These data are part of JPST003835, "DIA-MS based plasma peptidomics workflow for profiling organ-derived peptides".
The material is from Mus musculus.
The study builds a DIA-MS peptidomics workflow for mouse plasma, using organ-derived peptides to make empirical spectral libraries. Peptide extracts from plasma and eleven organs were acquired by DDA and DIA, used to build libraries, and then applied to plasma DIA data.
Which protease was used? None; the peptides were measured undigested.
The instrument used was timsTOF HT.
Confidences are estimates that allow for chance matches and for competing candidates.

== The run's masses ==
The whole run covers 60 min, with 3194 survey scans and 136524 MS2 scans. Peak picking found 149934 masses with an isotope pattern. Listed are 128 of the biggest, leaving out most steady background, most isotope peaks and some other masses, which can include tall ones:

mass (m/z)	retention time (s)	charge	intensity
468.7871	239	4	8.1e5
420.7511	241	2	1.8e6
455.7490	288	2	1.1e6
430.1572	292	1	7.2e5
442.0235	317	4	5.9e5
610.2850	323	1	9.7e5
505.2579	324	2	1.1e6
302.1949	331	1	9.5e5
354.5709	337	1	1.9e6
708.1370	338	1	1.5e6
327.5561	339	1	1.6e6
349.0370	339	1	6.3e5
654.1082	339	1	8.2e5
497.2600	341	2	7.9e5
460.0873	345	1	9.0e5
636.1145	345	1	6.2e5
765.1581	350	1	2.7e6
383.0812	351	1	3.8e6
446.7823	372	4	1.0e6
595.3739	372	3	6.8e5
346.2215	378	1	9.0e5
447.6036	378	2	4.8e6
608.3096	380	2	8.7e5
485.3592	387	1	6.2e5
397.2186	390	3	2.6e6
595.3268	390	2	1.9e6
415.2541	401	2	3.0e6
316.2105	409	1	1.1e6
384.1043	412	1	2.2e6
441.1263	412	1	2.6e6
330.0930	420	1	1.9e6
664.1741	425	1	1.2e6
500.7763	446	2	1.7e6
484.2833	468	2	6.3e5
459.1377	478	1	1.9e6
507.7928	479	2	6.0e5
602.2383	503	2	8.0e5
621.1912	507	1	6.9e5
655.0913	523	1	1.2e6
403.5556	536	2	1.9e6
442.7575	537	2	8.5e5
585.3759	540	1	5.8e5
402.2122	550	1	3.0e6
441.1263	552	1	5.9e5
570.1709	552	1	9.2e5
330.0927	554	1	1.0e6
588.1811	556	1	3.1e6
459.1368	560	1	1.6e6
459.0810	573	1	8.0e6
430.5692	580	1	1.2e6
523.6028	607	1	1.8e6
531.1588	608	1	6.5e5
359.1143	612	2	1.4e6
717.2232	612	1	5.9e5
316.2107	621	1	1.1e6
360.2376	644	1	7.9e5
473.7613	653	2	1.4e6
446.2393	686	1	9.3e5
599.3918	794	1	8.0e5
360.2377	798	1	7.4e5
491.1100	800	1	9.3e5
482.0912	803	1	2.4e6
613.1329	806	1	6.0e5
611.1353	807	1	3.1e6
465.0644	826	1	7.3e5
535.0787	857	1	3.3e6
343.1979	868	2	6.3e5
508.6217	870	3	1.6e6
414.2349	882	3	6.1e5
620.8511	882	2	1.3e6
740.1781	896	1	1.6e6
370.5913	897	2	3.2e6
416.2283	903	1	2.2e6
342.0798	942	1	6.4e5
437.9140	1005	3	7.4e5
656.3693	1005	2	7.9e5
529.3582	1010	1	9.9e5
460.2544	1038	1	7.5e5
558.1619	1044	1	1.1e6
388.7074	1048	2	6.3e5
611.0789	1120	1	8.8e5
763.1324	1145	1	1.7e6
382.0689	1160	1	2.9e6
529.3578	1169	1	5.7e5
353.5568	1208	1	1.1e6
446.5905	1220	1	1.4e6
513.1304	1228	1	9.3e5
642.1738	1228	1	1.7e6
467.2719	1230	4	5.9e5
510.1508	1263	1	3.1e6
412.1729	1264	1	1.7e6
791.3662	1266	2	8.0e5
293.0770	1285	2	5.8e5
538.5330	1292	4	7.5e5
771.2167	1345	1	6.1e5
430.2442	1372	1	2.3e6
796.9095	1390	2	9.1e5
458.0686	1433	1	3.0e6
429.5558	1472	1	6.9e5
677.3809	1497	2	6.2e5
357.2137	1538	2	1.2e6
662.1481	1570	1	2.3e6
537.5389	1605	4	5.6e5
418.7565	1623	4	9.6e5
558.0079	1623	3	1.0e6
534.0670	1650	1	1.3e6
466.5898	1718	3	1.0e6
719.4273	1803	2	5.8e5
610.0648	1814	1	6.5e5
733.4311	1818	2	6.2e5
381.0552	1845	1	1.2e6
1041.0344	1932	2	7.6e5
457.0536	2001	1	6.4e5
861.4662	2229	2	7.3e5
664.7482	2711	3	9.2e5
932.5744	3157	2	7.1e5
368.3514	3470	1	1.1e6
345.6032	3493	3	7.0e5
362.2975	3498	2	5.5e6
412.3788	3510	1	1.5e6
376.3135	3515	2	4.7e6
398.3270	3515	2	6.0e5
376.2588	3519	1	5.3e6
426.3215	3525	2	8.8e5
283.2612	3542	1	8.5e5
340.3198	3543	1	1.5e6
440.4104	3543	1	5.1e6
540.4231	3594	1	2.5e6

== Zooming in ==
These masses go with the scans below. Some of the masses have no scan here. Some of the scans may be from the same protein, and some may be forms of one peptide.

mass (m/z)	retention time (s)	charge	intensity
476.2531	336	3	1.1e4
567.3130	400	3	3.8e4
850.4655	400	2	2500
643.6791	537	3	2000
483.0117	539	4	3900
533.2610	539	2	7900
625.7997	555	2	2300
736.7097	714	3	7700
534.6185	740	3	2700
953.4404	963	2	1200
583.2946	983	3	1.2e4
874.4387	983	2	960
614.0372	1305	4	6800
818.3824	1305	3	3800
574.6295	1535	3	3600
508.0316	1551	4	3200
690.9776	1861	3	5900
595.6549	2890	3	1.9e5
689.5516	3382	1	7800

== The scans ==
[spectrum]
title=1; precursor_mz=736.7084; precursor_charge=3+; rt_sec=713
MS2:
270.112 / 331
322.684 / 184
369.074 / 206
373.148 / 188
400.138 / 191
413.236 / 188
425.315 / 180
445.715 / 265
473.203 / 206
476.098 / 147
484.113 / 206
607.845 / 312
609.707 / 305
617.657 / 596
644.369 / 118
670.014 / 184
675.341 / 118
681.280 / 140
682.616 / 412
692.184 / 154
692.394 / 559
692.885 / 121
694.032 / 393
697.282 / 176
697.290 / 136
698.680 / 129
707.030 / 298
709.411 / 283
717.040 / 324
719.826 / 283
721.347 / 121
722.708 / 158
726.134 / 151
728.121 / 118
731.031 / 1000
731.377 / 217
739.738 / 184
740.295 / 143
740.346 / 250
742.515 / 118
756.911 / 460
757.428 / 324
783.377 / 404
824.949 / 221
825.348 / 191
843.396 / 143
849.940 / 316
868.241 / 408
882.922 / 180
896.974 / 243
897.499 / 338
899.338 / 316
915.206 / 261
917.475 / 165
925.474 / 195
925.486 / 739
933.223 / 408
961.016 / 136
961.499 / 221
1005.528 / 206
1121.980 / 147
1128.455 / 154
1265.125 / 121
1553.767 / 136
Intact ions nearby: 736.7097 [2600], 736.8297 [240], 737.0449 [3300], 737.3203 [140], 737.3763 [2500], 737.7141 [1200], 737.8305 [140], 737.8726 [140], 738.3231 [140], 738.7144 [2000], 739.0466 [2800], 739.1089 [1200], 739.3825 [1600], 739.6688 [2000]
Top candidate: (ac)-SASAGGSHQPSQSRAIPTRTVA
Estimated probability: 0.90
Protein: Eukaryotic translation initiation factor 4E-binding protein 2 (Eif4ebp2, P70445)
Peaks accounted for:
mz,ion
270.112,b(3)-18
322.684,y(6)(2+)
473.203,b(6)
644.369,y(6)
670.014,y(20)(3+)
692.394,y(13)(2+)
697.290,b(8)
731.031,parent-17(3+)
824.949,y(15)(2+)
825.348,b(9)
896.974,y(17)(2+)
925.486,y(18)(2+)
961.016,y(19)(2+)

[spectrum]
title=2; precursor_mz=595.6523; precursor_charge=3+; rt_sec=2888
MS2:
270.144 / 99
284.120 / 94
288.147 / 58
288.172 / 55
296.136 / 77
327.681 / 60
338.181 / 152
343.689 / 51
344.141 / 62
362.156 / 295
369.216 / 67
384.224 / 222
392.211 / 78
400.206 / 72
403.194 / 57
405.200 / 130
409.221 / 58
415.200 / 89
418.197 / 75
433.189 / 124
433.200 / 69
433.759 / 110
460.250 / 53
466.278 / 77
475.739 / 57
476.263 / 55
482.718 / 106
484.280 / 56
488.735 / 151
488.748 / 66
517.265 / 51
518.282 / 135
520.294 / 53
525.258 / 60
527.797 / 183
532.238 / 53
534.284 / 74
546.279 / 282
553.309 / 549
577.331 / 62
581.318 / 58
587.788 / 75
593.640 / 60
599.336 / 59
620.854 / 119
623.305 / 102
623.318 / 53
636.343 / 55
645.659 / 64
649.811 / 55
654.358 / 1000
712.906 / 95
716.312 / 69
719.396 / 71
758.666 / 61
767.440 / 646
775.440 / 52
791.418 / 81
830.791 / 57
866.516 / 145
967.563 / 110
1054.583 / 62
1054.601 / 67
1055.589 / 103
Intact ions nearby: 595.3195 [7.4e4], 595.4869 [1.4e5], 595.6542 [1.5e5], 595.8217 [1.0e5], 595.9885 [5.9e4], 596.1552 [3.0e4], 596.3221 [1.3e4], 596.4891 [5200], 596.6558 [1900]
Top candidate: RGVSHHGSVTIRKSYT
Estimated probability: 0.35
Alternatives: something unlisted 0.65
Protein: Kelch-like protein 6 (Klhl6, Q6V595), if the peptide is right
Peaks accounted for:
mz,ion
327.681,y(5)(2+)
362.156,SHH internal
384.224,y(6)(2+)
484.280,y(8)(2+)
527.797,y(9)(2+)
636.343,y(5)-18
654.358,y(5)
767.440,y(6)
967.563,y(8)
1054.583,y(9)

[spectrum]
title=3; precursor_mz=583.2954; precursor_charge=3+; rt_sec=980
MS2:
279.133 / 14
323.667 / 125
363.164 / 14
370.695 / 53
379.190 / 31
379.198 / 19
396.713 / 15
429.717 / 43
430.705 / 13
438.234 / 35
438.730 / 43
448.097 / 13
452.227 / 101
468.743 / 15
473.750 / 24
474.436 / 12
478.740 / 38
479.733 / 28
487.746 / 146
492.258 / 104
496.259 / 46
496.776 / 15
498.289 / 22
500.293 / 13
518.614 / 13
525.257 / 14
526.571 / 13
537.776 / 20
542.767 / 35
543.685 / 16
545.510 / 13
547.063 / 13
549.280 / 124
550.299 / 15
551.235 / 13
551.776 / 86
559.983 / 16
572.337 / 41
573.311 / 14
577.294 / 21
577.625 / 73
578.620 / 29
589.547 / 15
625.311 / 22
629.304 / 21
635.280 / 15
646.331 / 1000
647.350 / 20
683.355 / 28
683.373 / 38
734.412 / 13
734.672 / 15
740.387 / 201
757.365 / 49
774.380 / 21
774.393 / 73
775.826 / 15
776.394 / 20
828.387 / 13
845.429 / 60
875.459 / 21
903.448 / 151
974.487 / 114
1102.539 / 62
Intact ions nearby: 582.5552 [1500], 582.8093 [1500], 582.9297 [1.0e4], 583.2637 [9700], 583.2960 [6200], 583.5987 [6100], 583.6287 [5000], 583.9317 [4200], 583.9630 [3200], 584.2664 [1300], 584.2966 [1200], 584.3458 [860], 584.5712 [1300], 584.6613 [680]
Top candidate: RPPFGQGYAQPGPGYR
Estimated probability: 0.99
Protein: TFG protein (Tfg, Q9Z1A1)
Peaks accounted for:
mz,ion
323.667,y(6)(2+)
363.164,YAQ internal
370.695,b(7)(2+)
379.190,y(7)-17(2+)
452.227,b(8)(2+)
478.740,b(9)-18(2+)
487.746,b(9)(2+)
492.258,y(4)
498.289,b(4)
542.767,b(10)-18(2+)
549.280,y(5)
551.776,b(10)(2+)
577.294,parent-18(3+)
577.625,parent-17(3+)
629.304,y(6)-17
646.331,y(6)
683.355,b(6)
740.387,b(7)
757.365,y(7)-17
774.393,y(7)
845.429,y(8)
875.459,a(8)
903.448,b(8)
974.487,b(9)
1102.539,b(10)

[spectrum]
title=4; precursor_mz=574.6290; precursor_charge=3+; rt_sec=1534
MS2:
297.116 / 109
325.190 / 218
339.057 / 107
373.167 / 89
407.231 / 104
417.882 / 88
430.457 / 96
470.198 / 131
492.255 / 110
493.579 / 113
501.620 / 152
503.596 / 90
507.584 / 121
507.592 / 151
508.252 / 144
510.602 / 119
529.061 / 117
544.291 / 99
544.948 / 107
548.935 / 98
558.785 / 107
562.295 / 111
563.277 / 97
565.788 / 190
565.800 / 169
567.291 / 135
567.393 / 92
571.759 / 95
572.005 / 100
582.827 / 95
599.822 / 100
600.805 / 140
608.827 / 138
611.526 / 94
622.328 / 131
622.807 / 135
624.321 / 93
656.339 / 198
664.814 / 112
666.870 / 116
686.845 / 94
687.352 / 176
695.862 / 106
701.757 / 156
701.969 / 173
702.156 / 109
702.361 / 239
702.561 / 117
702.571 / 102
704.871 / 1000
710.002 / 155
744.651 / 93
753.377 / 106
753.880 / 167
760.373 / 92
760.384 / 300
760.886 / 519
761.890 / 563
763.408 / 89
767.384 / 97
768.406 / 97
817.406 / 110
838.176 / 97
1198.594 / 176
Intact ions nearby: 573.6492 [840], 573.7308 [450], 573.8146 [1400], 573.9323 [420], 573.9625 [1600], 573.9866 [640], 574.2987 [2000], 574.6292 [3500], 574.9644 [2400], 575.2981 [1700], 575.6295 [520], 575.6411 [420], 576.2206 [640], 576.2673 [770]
Top candidate: AQNPLSQADRPHQLF
Estimated probability: 0.99
Protein: Splicing factor 3B subunit 4 (Sf3b4, Q8QZY9)
Peaks accounted for:
mz,ion
297.116,b(3)-17
407.231,y(3)
492.255,y(8)(2+)
544.291,y(4)
624.321,y(5)-17
656.339,y(11)(2+)
695.862,y(12)-18(2+)
704.871,y(12)(2+)
753.377,y(13)-17(2+)
753.880,y(13)-17(2+) isotope
761.890,y(13)(2+)
817.406,y(14)-17(2+)
1198.594,y(10)

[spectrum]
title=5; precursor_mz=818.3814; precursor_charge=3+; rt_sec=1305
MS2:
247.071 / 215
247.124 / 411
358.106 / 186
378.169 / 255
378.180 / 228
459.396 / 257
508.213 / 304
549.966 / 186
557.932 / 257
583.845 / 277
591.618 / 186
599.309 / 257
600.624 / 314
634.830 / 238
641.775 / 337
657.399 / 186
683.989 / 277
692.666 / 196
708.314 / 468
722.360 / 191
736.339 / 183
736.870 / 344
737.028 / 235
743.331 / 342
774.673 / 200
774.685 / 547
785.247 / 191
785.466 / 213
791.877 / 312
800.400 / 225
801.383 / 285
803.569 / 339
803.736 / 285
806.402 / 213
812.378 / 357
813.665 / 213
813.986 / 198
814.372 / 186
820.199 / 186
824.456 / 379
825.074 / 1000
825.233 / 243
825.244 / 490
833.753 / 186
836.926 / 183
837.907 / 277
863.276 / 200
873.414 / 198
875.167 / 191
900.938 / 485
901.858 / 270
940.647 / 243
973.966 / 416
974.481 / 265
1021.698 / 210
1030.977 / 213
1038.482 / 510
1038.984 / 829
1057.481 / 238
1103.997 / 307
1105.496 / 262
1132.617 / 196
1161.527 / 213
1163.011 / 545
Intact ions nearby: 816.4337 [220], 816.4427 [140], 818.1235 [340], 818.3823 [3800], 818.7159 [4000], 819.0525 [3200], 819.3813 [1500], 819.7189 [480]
Top candidate: NLNNHDRKHAVGDEAQFEMDI
Estimated probability: 0.90
Protein: Eukaryotic translation initiation factor 4E-binding protein 2 (Eif4ebp2, P70445)
Peaks accounted for:
mz,ion
378.169,y(3)
708.314,b(6)
791.877,b(14)-18(2+)
812.378,parent-18(3+)
873.414,y(15)(2+)
973.966,b(17)(2+)
974.481,b(8)-18
1038.482,b(18)(2+)
1038.984,b(18)(2+) isotope
1103.997,b(19)(2+)
1161.527,b(20)(2+)

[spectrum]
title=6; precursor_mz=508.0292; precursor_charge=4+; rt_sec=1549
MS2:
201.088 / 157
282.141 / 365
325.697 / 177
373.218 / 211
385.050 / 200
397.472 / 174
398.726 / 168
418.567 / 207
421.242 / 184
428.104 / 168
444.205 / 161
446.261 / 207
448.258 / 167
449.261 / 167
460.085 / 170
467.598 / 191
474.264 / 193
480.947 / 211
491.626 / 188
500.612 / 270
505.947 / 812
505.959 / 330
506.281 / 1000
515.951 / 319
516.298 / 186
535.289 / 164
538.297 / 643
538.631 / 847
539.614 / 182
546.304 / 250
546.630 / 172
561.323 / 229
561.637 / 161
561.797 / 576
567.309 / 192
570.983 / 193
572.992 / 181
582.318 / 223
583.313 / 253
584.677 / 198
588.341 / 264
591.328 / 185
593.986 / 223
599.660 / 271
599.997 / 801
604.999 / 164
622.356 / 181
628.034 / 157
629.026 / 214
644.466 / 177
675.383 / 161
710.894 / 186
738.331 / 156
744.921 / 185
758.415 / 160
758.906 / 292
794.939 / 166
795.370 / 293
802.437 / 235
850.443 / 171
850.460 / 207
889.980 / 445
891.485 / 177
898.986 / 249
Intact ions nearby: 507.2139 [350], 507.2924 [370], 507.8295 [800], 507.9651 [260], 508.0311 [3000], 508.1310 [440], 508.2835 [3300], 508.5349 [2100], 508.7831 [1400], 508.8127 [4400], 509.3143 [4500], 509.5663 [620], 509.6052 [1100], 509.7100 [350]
Top candidate: (ac)-MNRFFGKAKPKAPPPSLT
Estimated probability: 0.80
Alternatives: something unlisted 0.20
Protein: Charged multivesicular body protein 5 (Chmp5, Q9D7S9), if the peptide is right
Peaks accounted for:
mz,ion
444.205,b(3)
505.947,b(13)(3+)
506.281,b(13)(3+) isotope
538.297,b(14)(3+)
538.631,b(14)(3+) isotope
561.797,b(9)(2+)
599.660,b(16)(3+)
738.331,b(5)
758.415,b(13)(2+)
795.370,b(6)
889.980,b(16)-18(2+)
898.986,b(16)(2+)

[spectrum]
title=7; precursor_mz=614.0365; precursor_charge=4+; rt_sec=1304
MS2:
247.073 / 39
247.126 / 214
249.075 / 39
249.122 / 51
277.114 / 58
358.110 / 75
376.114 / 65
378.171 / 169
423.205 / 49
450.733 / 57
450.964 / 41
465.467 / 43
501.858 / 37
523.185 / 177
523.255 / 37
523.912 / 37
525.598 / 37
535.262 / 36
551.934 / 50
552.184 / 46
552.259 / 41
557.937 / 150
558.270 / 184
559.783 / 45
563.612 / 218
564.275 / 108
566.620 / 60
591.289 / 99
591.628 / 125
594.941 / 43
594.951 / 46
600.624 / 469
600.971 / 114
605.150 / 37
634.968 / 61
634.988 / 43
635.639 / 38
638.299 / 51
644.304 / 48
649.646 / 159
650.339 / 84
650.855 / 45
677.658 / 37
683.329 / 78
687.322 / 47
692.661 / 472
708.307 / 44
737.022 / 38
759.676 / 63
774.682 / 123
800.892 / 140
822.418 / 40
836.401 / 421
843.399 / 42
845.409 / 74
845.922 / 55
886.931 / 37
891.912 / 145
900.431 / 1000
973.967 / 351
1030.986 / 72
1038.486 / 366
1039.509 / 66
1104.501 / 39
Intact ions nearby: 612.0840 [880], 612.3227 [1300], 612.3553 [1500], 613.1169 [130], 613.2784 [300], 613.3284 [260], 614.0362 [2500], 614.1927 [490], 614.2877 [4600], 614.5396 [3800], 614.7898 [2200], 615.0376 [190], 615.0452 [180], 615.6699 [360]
Same neutral mass as scan 5, at another charge and at about the same time. The peaks in common include scan 5's b(6), b(17)(2+), b(18)(2+) and y(3).
Top candidate: NLNNHDRKHAVGDEAQFEMDI
Estimated probability: 0.90
Protein: Eukaryotic translation initiation factor 4E-binding protein 2 (Eif4ebp2, P70445)
Peaks accounted for:
mz,ion
247.073,MD internal
247.126,y(2)
378.171,y(3)
523.185,FEMD internal
557.937,b(15)(3+)
558.270,b(15)(3+) isotope
600.624,b(16)(3+)
649.646,b(17)(3+)
650.339,b(11)(2+)
692.661,b(18)(3+)
708.307,b(6)
774.682,b(20)(3+)
836.401,b(15)(2+)
891.912,b(16)-17(2+)
900.431,b(16)(2+)
973.967,b(17)(2+)
1038.486,b(18)(2+)
1104.501,y(19)-18(2+)

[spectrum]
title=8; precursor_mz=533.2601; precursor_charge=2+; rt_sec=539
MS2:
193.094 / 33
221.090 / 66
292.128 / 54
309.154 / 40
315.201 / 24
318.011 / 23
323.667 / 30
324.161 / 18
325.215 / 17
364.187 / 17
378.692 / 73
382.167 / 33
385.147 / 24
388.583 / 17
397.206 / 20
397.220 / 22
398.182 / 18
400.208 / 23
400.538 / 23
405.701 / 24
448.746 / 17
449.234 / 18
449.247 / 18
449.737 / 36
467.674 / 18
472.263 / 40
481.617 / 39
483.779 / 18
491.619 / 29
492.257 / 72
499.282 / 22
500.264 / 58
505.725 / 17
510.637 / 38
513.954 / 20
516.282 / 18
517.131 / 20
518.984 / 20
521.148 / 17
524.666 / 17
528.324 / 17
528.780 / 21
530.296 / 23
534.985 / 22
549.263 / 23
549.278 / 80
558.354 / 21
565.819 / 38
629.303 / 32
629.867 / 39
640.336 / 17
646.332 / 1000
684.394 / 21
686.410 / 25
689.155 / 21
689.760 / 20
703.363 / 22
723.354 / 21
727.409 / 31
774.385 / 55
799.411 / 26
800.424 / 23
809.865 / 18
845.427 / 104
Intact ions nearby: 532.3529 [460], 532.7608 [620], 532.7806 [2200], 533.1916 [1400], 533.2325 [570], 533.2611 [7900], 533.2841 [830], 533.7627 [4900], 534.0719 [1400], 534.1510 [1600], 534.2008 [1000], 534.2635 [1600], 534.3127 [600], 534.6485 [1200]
Relative to scan 3, the neutral mass is about 682.36 Da lighter. Recurring here: that scan's y(4), y(5), y(6), y(6)(2+), y(7) and y(8). Moved by the same mass: scan 3's b(8) to 221.090 (b(2) here), b(9) to 292.128 (b(3) here).
Top candidate: GYAQPGPGYR
Estimated probability: 0.99
Protein: TFG protein (Tfg, Q9Z1A1)
Peaks accounted for:
mz,ion
193.094,a(2)
221.090,b(2)
292.128,b(3)
309.154,PGPG internal
323.667,y(6)(2+)
492.257,y(4)
549.278,y(5)
629.303,y(6)-17
646.332,y(6)
774.385,y(7)
845.427,y(8)

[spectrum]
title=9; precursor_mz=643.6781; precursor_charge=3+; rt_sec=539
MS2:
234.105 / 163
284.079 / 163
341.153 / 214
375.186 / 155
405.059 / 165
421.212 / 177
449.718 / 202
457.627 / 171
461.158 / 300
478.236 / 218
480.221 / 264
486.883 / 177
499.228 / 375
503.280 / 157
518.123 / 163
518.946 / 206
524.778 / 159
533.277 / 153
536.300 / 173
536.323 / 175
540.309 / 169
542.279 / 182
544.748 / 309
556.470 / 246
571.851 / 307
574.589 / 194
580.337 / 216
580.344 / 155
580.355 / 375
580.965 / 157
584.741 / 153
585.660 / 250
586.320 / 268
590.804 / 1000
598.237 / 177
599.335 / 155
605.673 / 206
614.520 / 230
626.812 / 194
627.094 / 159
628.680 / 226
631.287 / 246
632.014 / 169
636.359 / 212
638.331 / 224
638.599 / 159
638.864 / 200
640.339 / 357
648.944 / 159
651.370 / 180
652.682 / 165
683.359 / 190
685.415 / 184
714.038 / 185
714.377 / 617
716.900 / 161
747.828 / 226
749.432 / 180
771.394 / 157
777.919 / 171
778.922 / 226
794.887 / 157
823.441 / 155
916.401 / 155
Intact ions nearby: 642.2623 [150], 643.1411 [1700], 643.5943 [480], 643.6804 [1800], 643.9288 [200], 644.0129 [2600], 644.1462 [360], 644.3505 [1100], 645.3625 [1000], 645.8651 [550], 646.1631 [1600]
Top candidate: SSSLKFVPKGKEAAASQGH
Estimated probability: 0.99
Protein: Methionine-R-sulfoxide reductase B1 (Msrb1, Q9JLC3)
Peaks accounted for:
mz,ion
234.105,a(3)
341.153,y(3)
375.186,b(4)
449.718,y(9)(2+)
478.236,y(10)(2+)
499.228,y(5)
503.280,b(5)
533.277,y(11)-18(2+)
540.309,PKGKE internal
542.279,y(11)(2+)
580.344,b(11)(2+)
590.804,y(12)(2+)
640.339,y(13)(2+)
777.919,y(15)(2+)

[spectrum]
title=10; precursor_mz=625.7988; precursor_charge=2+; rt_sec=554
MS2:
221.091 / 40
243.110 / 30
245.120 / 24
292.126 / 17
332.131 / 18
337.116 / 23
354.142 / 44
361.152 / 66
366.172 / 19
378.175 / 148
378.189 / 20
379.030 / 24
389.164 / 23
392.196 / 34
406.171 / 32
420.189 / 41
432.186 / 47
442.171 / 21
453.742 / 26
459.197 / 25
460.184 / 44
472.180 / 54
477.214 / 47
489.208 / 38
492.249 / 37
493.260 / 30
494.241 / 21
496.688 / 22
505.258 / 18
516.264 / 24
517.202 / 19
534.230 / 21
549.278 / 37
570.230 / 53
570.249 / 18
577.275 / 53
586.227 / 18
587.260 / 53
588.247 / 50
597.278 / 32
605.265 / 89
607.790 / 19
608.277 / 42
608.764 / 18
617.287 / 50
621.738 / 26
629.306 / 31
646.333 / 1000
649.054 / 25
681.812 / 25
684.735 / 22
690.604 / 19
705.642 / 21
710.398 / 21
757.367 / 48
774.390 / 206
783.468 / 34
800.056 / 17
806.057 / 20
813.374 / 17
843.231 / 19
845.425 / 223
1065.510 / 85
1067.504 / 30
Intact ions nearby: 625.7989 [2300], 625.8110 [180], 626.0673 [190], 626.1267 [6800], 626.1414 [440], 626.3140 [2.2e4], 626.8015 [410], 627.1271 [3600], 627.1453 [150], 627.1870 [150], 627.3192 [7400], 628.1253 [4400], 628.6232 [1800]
Relative to scan 8, the neutral mass is about 185.08 Da heavier. The peaks in common include scan 8's y(4), y(5), y(6), y(7) and y(8). Moved by the same mass: that scan's b(2) to 406.171 (b(4) here), b(3) to 477.214 (b(5) here).
Top candidate: GQGYAQPGPGYR
Estimated probability: 0.99
Protein: TFG protein (Tfg, Q9Z1A1)
Peaks accounted for:
mz,ion
221.091,GY internal
243.110,b(3)
378.175,y(3)-17
406.171,b(4)
420.189,QGYA internal
459.197,b(5)-18
460.184,b(5)-17
477.214,b(5)
492.249,y(4)
549.278,y(5)
577.275,a(6)
587.260,b(6)-18
588.247,b(6)-17
597.278,y(11)(2+)
605.265,b(6)
617.287,parent-17(2+)
629.306,y(6)-17
646.333,y(6)
757.367,y(7)-17
774.390,y(7)
845.425,y(8)
1065.510,y(10)

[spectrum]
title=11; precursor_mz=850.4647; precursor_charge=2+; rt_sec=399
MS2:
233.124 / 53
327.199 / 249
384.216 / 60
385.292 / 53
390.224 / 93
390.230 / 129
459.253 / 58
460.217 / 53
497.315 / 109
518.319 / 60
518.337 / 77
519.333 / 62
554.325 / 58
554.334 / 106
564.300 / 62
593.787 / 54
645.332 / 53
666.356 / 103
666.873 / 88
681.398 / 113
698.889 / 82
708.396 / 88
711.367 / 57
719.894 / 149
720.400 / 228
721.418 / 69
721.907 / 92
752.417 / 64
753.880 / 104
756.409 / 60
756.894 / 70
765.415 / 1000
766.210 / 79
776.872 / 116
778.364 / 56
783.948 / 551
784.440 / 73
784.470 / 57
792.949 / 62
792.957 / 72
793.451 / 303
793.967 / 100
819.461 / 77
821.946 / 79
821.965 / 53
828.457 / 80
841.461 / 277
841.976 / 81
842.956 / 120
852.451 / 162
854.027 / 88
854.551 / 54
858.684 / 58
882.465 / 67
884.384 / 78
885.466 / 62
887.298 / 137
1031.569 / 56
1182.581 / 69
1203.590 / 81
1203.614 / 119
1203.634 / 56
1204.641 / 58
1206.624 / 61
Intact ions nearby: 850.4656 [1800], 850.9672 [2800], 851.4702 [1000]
Top candidate: GLPTKGPTEVSDKKKD
Estimated probability: 0.99
Protein: UPF0729 protein C18orf32 homolog (Q91WE4)
Peaks accounted for:
mz,ion
327.199,PTK internal
385.292,KKK internal
390.230,y(3)
459.253,SDKK internal
497.315,b(5)
518.337,y(4)
554.334,b(6)
666.356,y(12)(2+)
719.894,b(14)(2+)
720.400,y(6)
752.417,b(8)
756.409,y(14)-18(2+)
756.894,y(14)-17(2+)
765.415,y(14)(2+)
783.948,b(15)(2+)
819.461,y(7)
821.946,y(15)(2+)
841.461,parent-18(2+)
1182.581,b(12)
1203.614,y(11)

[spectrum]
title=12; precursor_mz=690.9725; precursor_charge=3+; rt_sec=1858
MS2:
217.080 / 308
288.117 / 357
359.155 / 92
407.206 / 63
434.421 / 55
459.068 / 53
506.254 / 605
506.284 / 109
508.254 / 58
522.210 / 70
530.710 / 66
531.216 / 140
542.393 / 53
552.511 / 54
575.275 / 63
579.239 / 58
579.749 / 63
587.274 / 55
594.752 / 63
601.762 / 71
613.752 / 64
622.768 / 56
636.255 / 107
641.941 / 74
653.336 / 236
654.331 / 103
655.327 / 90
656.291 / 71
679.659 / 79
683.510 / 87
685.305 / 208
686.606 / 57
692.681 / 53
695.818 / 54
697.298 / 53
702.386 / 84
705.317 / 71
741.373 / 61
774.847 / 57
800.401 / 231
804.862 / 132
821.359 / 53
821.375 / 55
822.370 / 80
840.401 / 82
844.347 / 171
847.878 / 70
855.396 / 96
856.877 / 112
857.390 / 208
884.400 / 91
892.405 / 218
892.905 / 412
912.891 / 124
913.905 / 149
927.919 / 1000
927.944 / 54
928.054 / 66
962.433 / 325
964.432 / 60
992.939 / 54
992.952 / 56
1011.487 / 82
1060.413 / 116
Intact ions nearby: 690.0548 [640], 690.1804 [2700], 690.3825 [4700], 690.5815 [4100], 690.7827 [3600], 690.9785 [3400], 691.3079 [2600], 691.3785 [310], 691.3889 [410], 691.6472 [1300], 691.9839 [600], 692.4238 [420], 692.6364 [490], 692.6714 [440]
Top candidate: SEAAADREDDPNFFKMVE
Estimated probability: 0.99
Protein: Glutamate dehydrogenase 1, mitochondrial (Glud1, P26443)
Peaks accounted for:
mz,ion
217.080,b(2)
288.117,b(3)
359.155,b(4)
407.206,FKM internal
506.254,y(8)(2+)
522.210,b(10)-17(2+)
530.710,b(10)(2+)
579.239,b(11)(2+)
636.255,b(12)(2+)
653.336,y(5)
685.305,parent-17(3+)
800.401,y(6)
821.359,y(13)(2+)
847.878,y(14)-18(2+)
856.877,y(14)(2+)
892.405,y(15)(2+)
892.905,y(15)(2+) isotope
912.891,b(16)(2+)
927.919,y(16)(2+)
962.433,b(17)(2+)
1011.487,y(8)
1060.413,b(10)

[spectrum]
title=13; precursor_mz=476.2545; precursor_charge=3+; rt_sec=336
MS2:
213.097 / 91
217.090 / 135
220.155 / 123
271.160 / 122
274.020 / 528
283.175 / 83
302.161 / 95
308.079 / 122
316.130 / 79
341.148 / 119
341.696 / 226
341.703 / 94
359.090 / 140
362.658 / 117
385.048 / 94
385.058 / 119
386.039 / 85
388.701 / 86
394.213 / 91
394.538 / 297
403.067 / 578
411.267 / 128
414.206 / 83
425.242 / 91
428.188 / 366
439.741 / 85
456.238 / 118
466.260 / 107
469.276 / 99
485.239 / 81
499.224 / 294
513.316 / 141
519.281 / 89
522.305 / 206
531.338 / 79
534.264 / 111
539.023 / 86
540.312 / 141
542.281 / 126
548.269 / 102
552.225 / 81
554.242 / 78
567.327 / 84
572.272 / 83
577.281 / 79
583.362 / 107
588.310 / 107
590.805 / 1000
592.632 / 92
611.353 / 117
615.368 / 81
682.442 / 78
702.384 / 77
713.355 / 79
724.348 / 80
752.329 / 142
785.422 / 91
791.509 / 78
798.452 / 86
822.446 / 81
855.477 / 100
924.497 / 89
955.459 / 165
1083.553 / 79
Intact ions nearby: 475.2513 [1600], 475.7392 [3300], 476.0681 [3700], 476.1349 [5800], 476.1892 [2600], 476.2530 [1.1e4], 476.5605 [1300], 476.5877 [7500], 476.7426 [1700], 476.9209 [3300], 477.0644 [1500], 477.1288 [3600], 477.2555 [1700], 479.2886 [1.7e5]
Against scan 9, this peptide measures about 502.27 Da lighter. The peaks in common include scan 9's y(5), y(11)(2+) and y(12)(2+).
Top candidate: FVPKGKEAAASQGH
Estimated probability: 0.90
Protein: Methionine-R-sulfoxide reductase B1 (Msrb1, Q9JLC3)
Peaks accounted for:
mz,ion
213.097,y(2)
283.175,PKG internal
428.188,y(4)
499.224,y(5)
540.312,PKGKE internal
542.281,y(11)(2+)
590.805,y(12)(2+)
611.353,PKGKEA internal
752.329,y(8)-18
955.459,y(10)
1083.553,y(11)

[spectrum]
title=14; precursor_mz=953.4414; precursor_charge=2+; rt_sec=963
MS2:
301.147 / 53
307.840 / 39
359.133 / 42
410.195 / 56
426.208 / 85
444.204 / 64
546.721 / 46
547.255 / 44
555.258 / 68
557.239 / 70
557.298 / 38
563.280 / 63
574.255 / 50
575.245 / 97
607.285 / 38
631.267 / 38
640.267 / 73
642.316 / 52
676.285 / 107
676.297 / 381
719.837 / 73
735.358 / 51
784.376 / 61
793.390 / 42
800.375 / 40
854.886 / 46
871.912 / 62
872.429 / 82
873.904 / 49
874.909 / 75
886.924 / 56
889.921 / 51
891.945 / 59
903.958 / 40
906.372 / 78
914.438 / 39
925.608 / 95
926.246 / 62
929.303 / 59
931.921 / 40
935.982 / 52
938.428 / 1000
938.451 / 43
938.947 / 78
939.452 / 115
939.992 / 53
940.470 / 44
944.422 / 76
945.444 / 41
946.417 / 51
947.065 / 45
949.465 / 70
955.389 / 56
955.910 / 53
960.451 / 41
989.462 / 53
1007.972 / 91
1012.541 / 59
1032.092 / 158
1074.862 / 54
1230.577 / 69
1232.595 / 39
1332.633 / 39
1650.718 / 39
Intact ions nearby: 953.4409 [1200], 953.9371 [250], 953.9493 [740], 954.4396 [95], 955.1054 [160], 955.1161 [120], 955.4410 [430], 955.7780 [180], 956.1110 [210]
Top candidate: none found

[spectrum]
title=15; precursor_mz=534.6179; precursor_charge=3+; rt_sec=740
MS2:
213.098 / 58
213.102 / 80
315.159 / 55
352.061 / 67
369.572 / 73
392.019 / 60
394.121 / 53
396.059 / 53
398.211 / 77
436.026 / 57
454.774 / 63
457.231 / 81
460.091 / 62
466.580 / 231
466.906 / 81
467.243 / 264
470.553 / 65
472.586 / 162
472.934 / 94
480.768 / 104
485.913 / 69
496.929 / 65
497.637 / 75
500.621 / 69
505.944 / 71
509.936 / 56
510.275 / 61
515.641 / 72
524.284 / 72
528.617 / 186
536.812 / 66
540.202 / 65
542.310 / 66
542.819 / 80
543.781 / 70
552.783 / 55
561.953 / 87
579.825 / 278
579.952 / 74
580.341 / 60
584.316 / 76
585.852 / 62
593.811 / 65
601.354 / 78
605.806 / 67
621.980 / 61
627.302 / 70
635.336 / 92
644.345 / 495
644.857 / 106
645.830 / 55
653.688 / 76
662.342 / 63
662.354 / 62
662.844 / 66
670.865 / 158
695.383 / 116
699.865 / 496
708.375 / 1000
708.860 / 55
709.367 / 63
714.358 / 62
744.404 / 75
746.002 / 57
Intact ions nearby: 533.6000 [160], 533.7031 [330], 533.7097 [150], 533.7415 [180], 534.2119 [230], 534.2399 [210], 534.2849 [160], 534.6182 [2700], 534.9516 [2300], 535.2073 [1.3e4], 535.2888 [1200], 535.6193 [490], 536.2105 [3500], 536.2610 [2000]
Top candidate: SVQESLERKFGKHG
Estimated probability: 0.90
Protein: Glutamate dehydrogenase 1, mitochondrial (Glud1, P26443)
Peaks accounted for:
mz,ion
213.098,y(2)
398.211,y(4)
472.586,y(12)(3+)
528.617,parent-18(3+)
579.825,y(10)(2+)
593.811,b(10)-18(2+)
627.302,b(6)-17
635.336,y(11)-18(2+)
644.345,y(11)(2+)
695.383,b(12)(2+)
699.865,y(12)-17(2+)
708.375,y(12)(2+)

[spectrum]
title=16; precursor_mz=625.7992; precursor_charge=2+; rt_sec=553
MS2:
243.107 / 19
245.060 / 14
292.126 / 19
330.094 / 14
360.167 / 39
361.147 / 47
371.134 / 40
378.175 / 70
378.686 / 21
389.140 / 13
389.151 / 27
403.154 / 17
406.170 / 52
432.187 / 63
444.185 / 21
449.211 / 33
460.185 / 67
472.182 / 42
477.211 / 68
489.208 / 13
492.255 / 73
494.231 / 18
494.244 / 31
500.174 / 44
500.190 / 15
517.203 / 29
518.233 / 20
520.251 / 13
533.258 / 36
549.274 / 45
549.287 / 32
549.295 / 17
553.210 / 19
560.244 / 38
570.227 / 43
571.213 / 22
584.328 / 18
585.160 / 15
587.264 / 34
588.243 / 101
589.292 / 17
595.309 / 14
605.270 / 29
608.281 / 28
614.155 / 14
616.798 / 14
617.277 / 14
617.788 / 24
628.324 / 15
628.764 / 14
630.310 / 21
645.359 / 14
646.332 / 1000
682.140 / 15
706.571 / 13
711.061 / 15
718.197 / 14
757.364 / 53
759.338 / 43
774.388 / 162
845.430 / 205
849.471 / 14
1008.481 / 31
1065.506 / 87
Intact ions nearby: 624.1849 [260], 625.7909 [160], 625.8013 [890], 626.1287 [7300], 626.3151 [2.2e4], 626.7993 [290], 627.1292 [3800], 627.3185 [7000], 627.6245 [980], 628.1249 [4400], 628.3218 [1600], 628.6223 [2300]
Same precursor as scan 10 and at about the same time. Shared peaks include that scan's b(5), b(6), y(4), y(5), y(6), y(7), y(8) and y(10).
Top candidate: GQGYAQPGPGYR
Estimated probability: 0.99
Protein: TFG protein (Tfg, Q9Z1A1)
Peaks accounted for:
mz,ion
243.107,b(3)
292.126,GYA internal
378.175,y(3)-17
389.151,b(4)-17
406.170,b(4)
449.211,a(5)
460.185,b(5)-17
477.211,b(5)
492.255,y(4)
533.258,y(10)(2+)
549.274,y(5)
587.264,b(6)-18
588.243,b(6)-17
605.270,b(6)
616.798,parent-18(2+)
617.277,parent-17(2+)
646.332,y(6)
757.364,y(7)-17
759.338,b(8)
774.388,y(7)
845.430,y(8)
1008.481,y(9)
1065.506,y(10)

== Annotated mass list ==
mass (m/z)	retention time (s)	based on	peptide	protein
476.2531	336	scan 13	FVPKGKEAAASQGH	Msrb1
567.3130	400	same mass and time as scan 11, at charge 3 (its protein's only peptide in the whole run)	GLPTKGPTEVSDKKKD	UPF0729 protein C18orf32 homolog (Q91WE4) (rests on one peptide)
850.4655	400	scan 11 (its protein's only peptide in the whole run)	GLPTKGPTEVSDKKKD	UPF0729 protein C18orf32 homolog (Q91WE4) (rests on one peptide)
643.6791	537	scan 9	SSSLKFVPKGKEAAASQGH	Msrb1
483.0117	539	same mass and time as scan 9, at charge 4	SSSLKFVPKGKEAAASQGH	Msrb1
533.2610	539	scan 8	GYAQPGPGYR	Tfg
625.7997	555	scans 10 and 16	GQGYAQPGPGYR	Tfg
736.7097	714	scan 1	(ac)-SASAGGSHQPSQSRAIPTRTVA	Eif4ebp2
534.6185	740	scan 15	SVQESLERKFGKHG	Glud1
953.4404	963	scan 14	unlabelled	-
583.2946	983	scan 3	RPPFGQGYAQPGPGYR	Tfg
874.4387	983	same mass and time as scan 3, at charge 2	RPPFGQGYAQPGPGYR	Tfg
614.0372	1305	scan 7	NLNNHDRKHAVGDEAQFEMDI	Eif4ebp2
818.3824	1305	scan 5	NLNNHDRKHAVGDEAQFEMDI	Eif4ebp2
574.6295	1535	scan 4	AQNPLSQADRPHQLF	Sf3b4
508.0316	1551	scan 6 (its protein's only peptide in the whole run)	(ac)-MNRFFGKAKPKAPPPSLT (uncertain)	Chmp5, if the peptide is right (rests on one peptide)
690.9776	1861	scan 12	SEAAADREDDPNFFKMVE	Glud1
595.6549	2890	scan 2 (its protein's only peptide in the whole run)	RGVSHHGSVTIRKSYT (only a guess)	Klhl6, if the peptide is right (rests on one peptide)
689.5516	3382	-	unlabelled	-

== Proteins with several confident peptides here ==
- Scans 1, 5 and 7: 2 peptides of Eukaryotic translation initiation factor 4E-binding protein 2 (Eif4ebp2, P70445). These scans cover residues 2-23 and 100-120 of its 120 residues.
- Scans 3, 8, 10 and 16: 3 peptides of TFG protein (Tfg, Q9Z1A1). These scans cover residues 382-397 of its 397 residues.
- Scans 9 and 13: 2 peptides of Methionine-R-sulfoxide reductase B1 (Msrb1, Q9JLC3). These scans cover residues 98-116 of its 116 residues.
- Scans 12 and 15: 2 peptides of Glutamate dehydrogenase 1, mitochondrial (Glud1, P26443). These scans cover residues 54-71 and 469-482 of its 558 residues.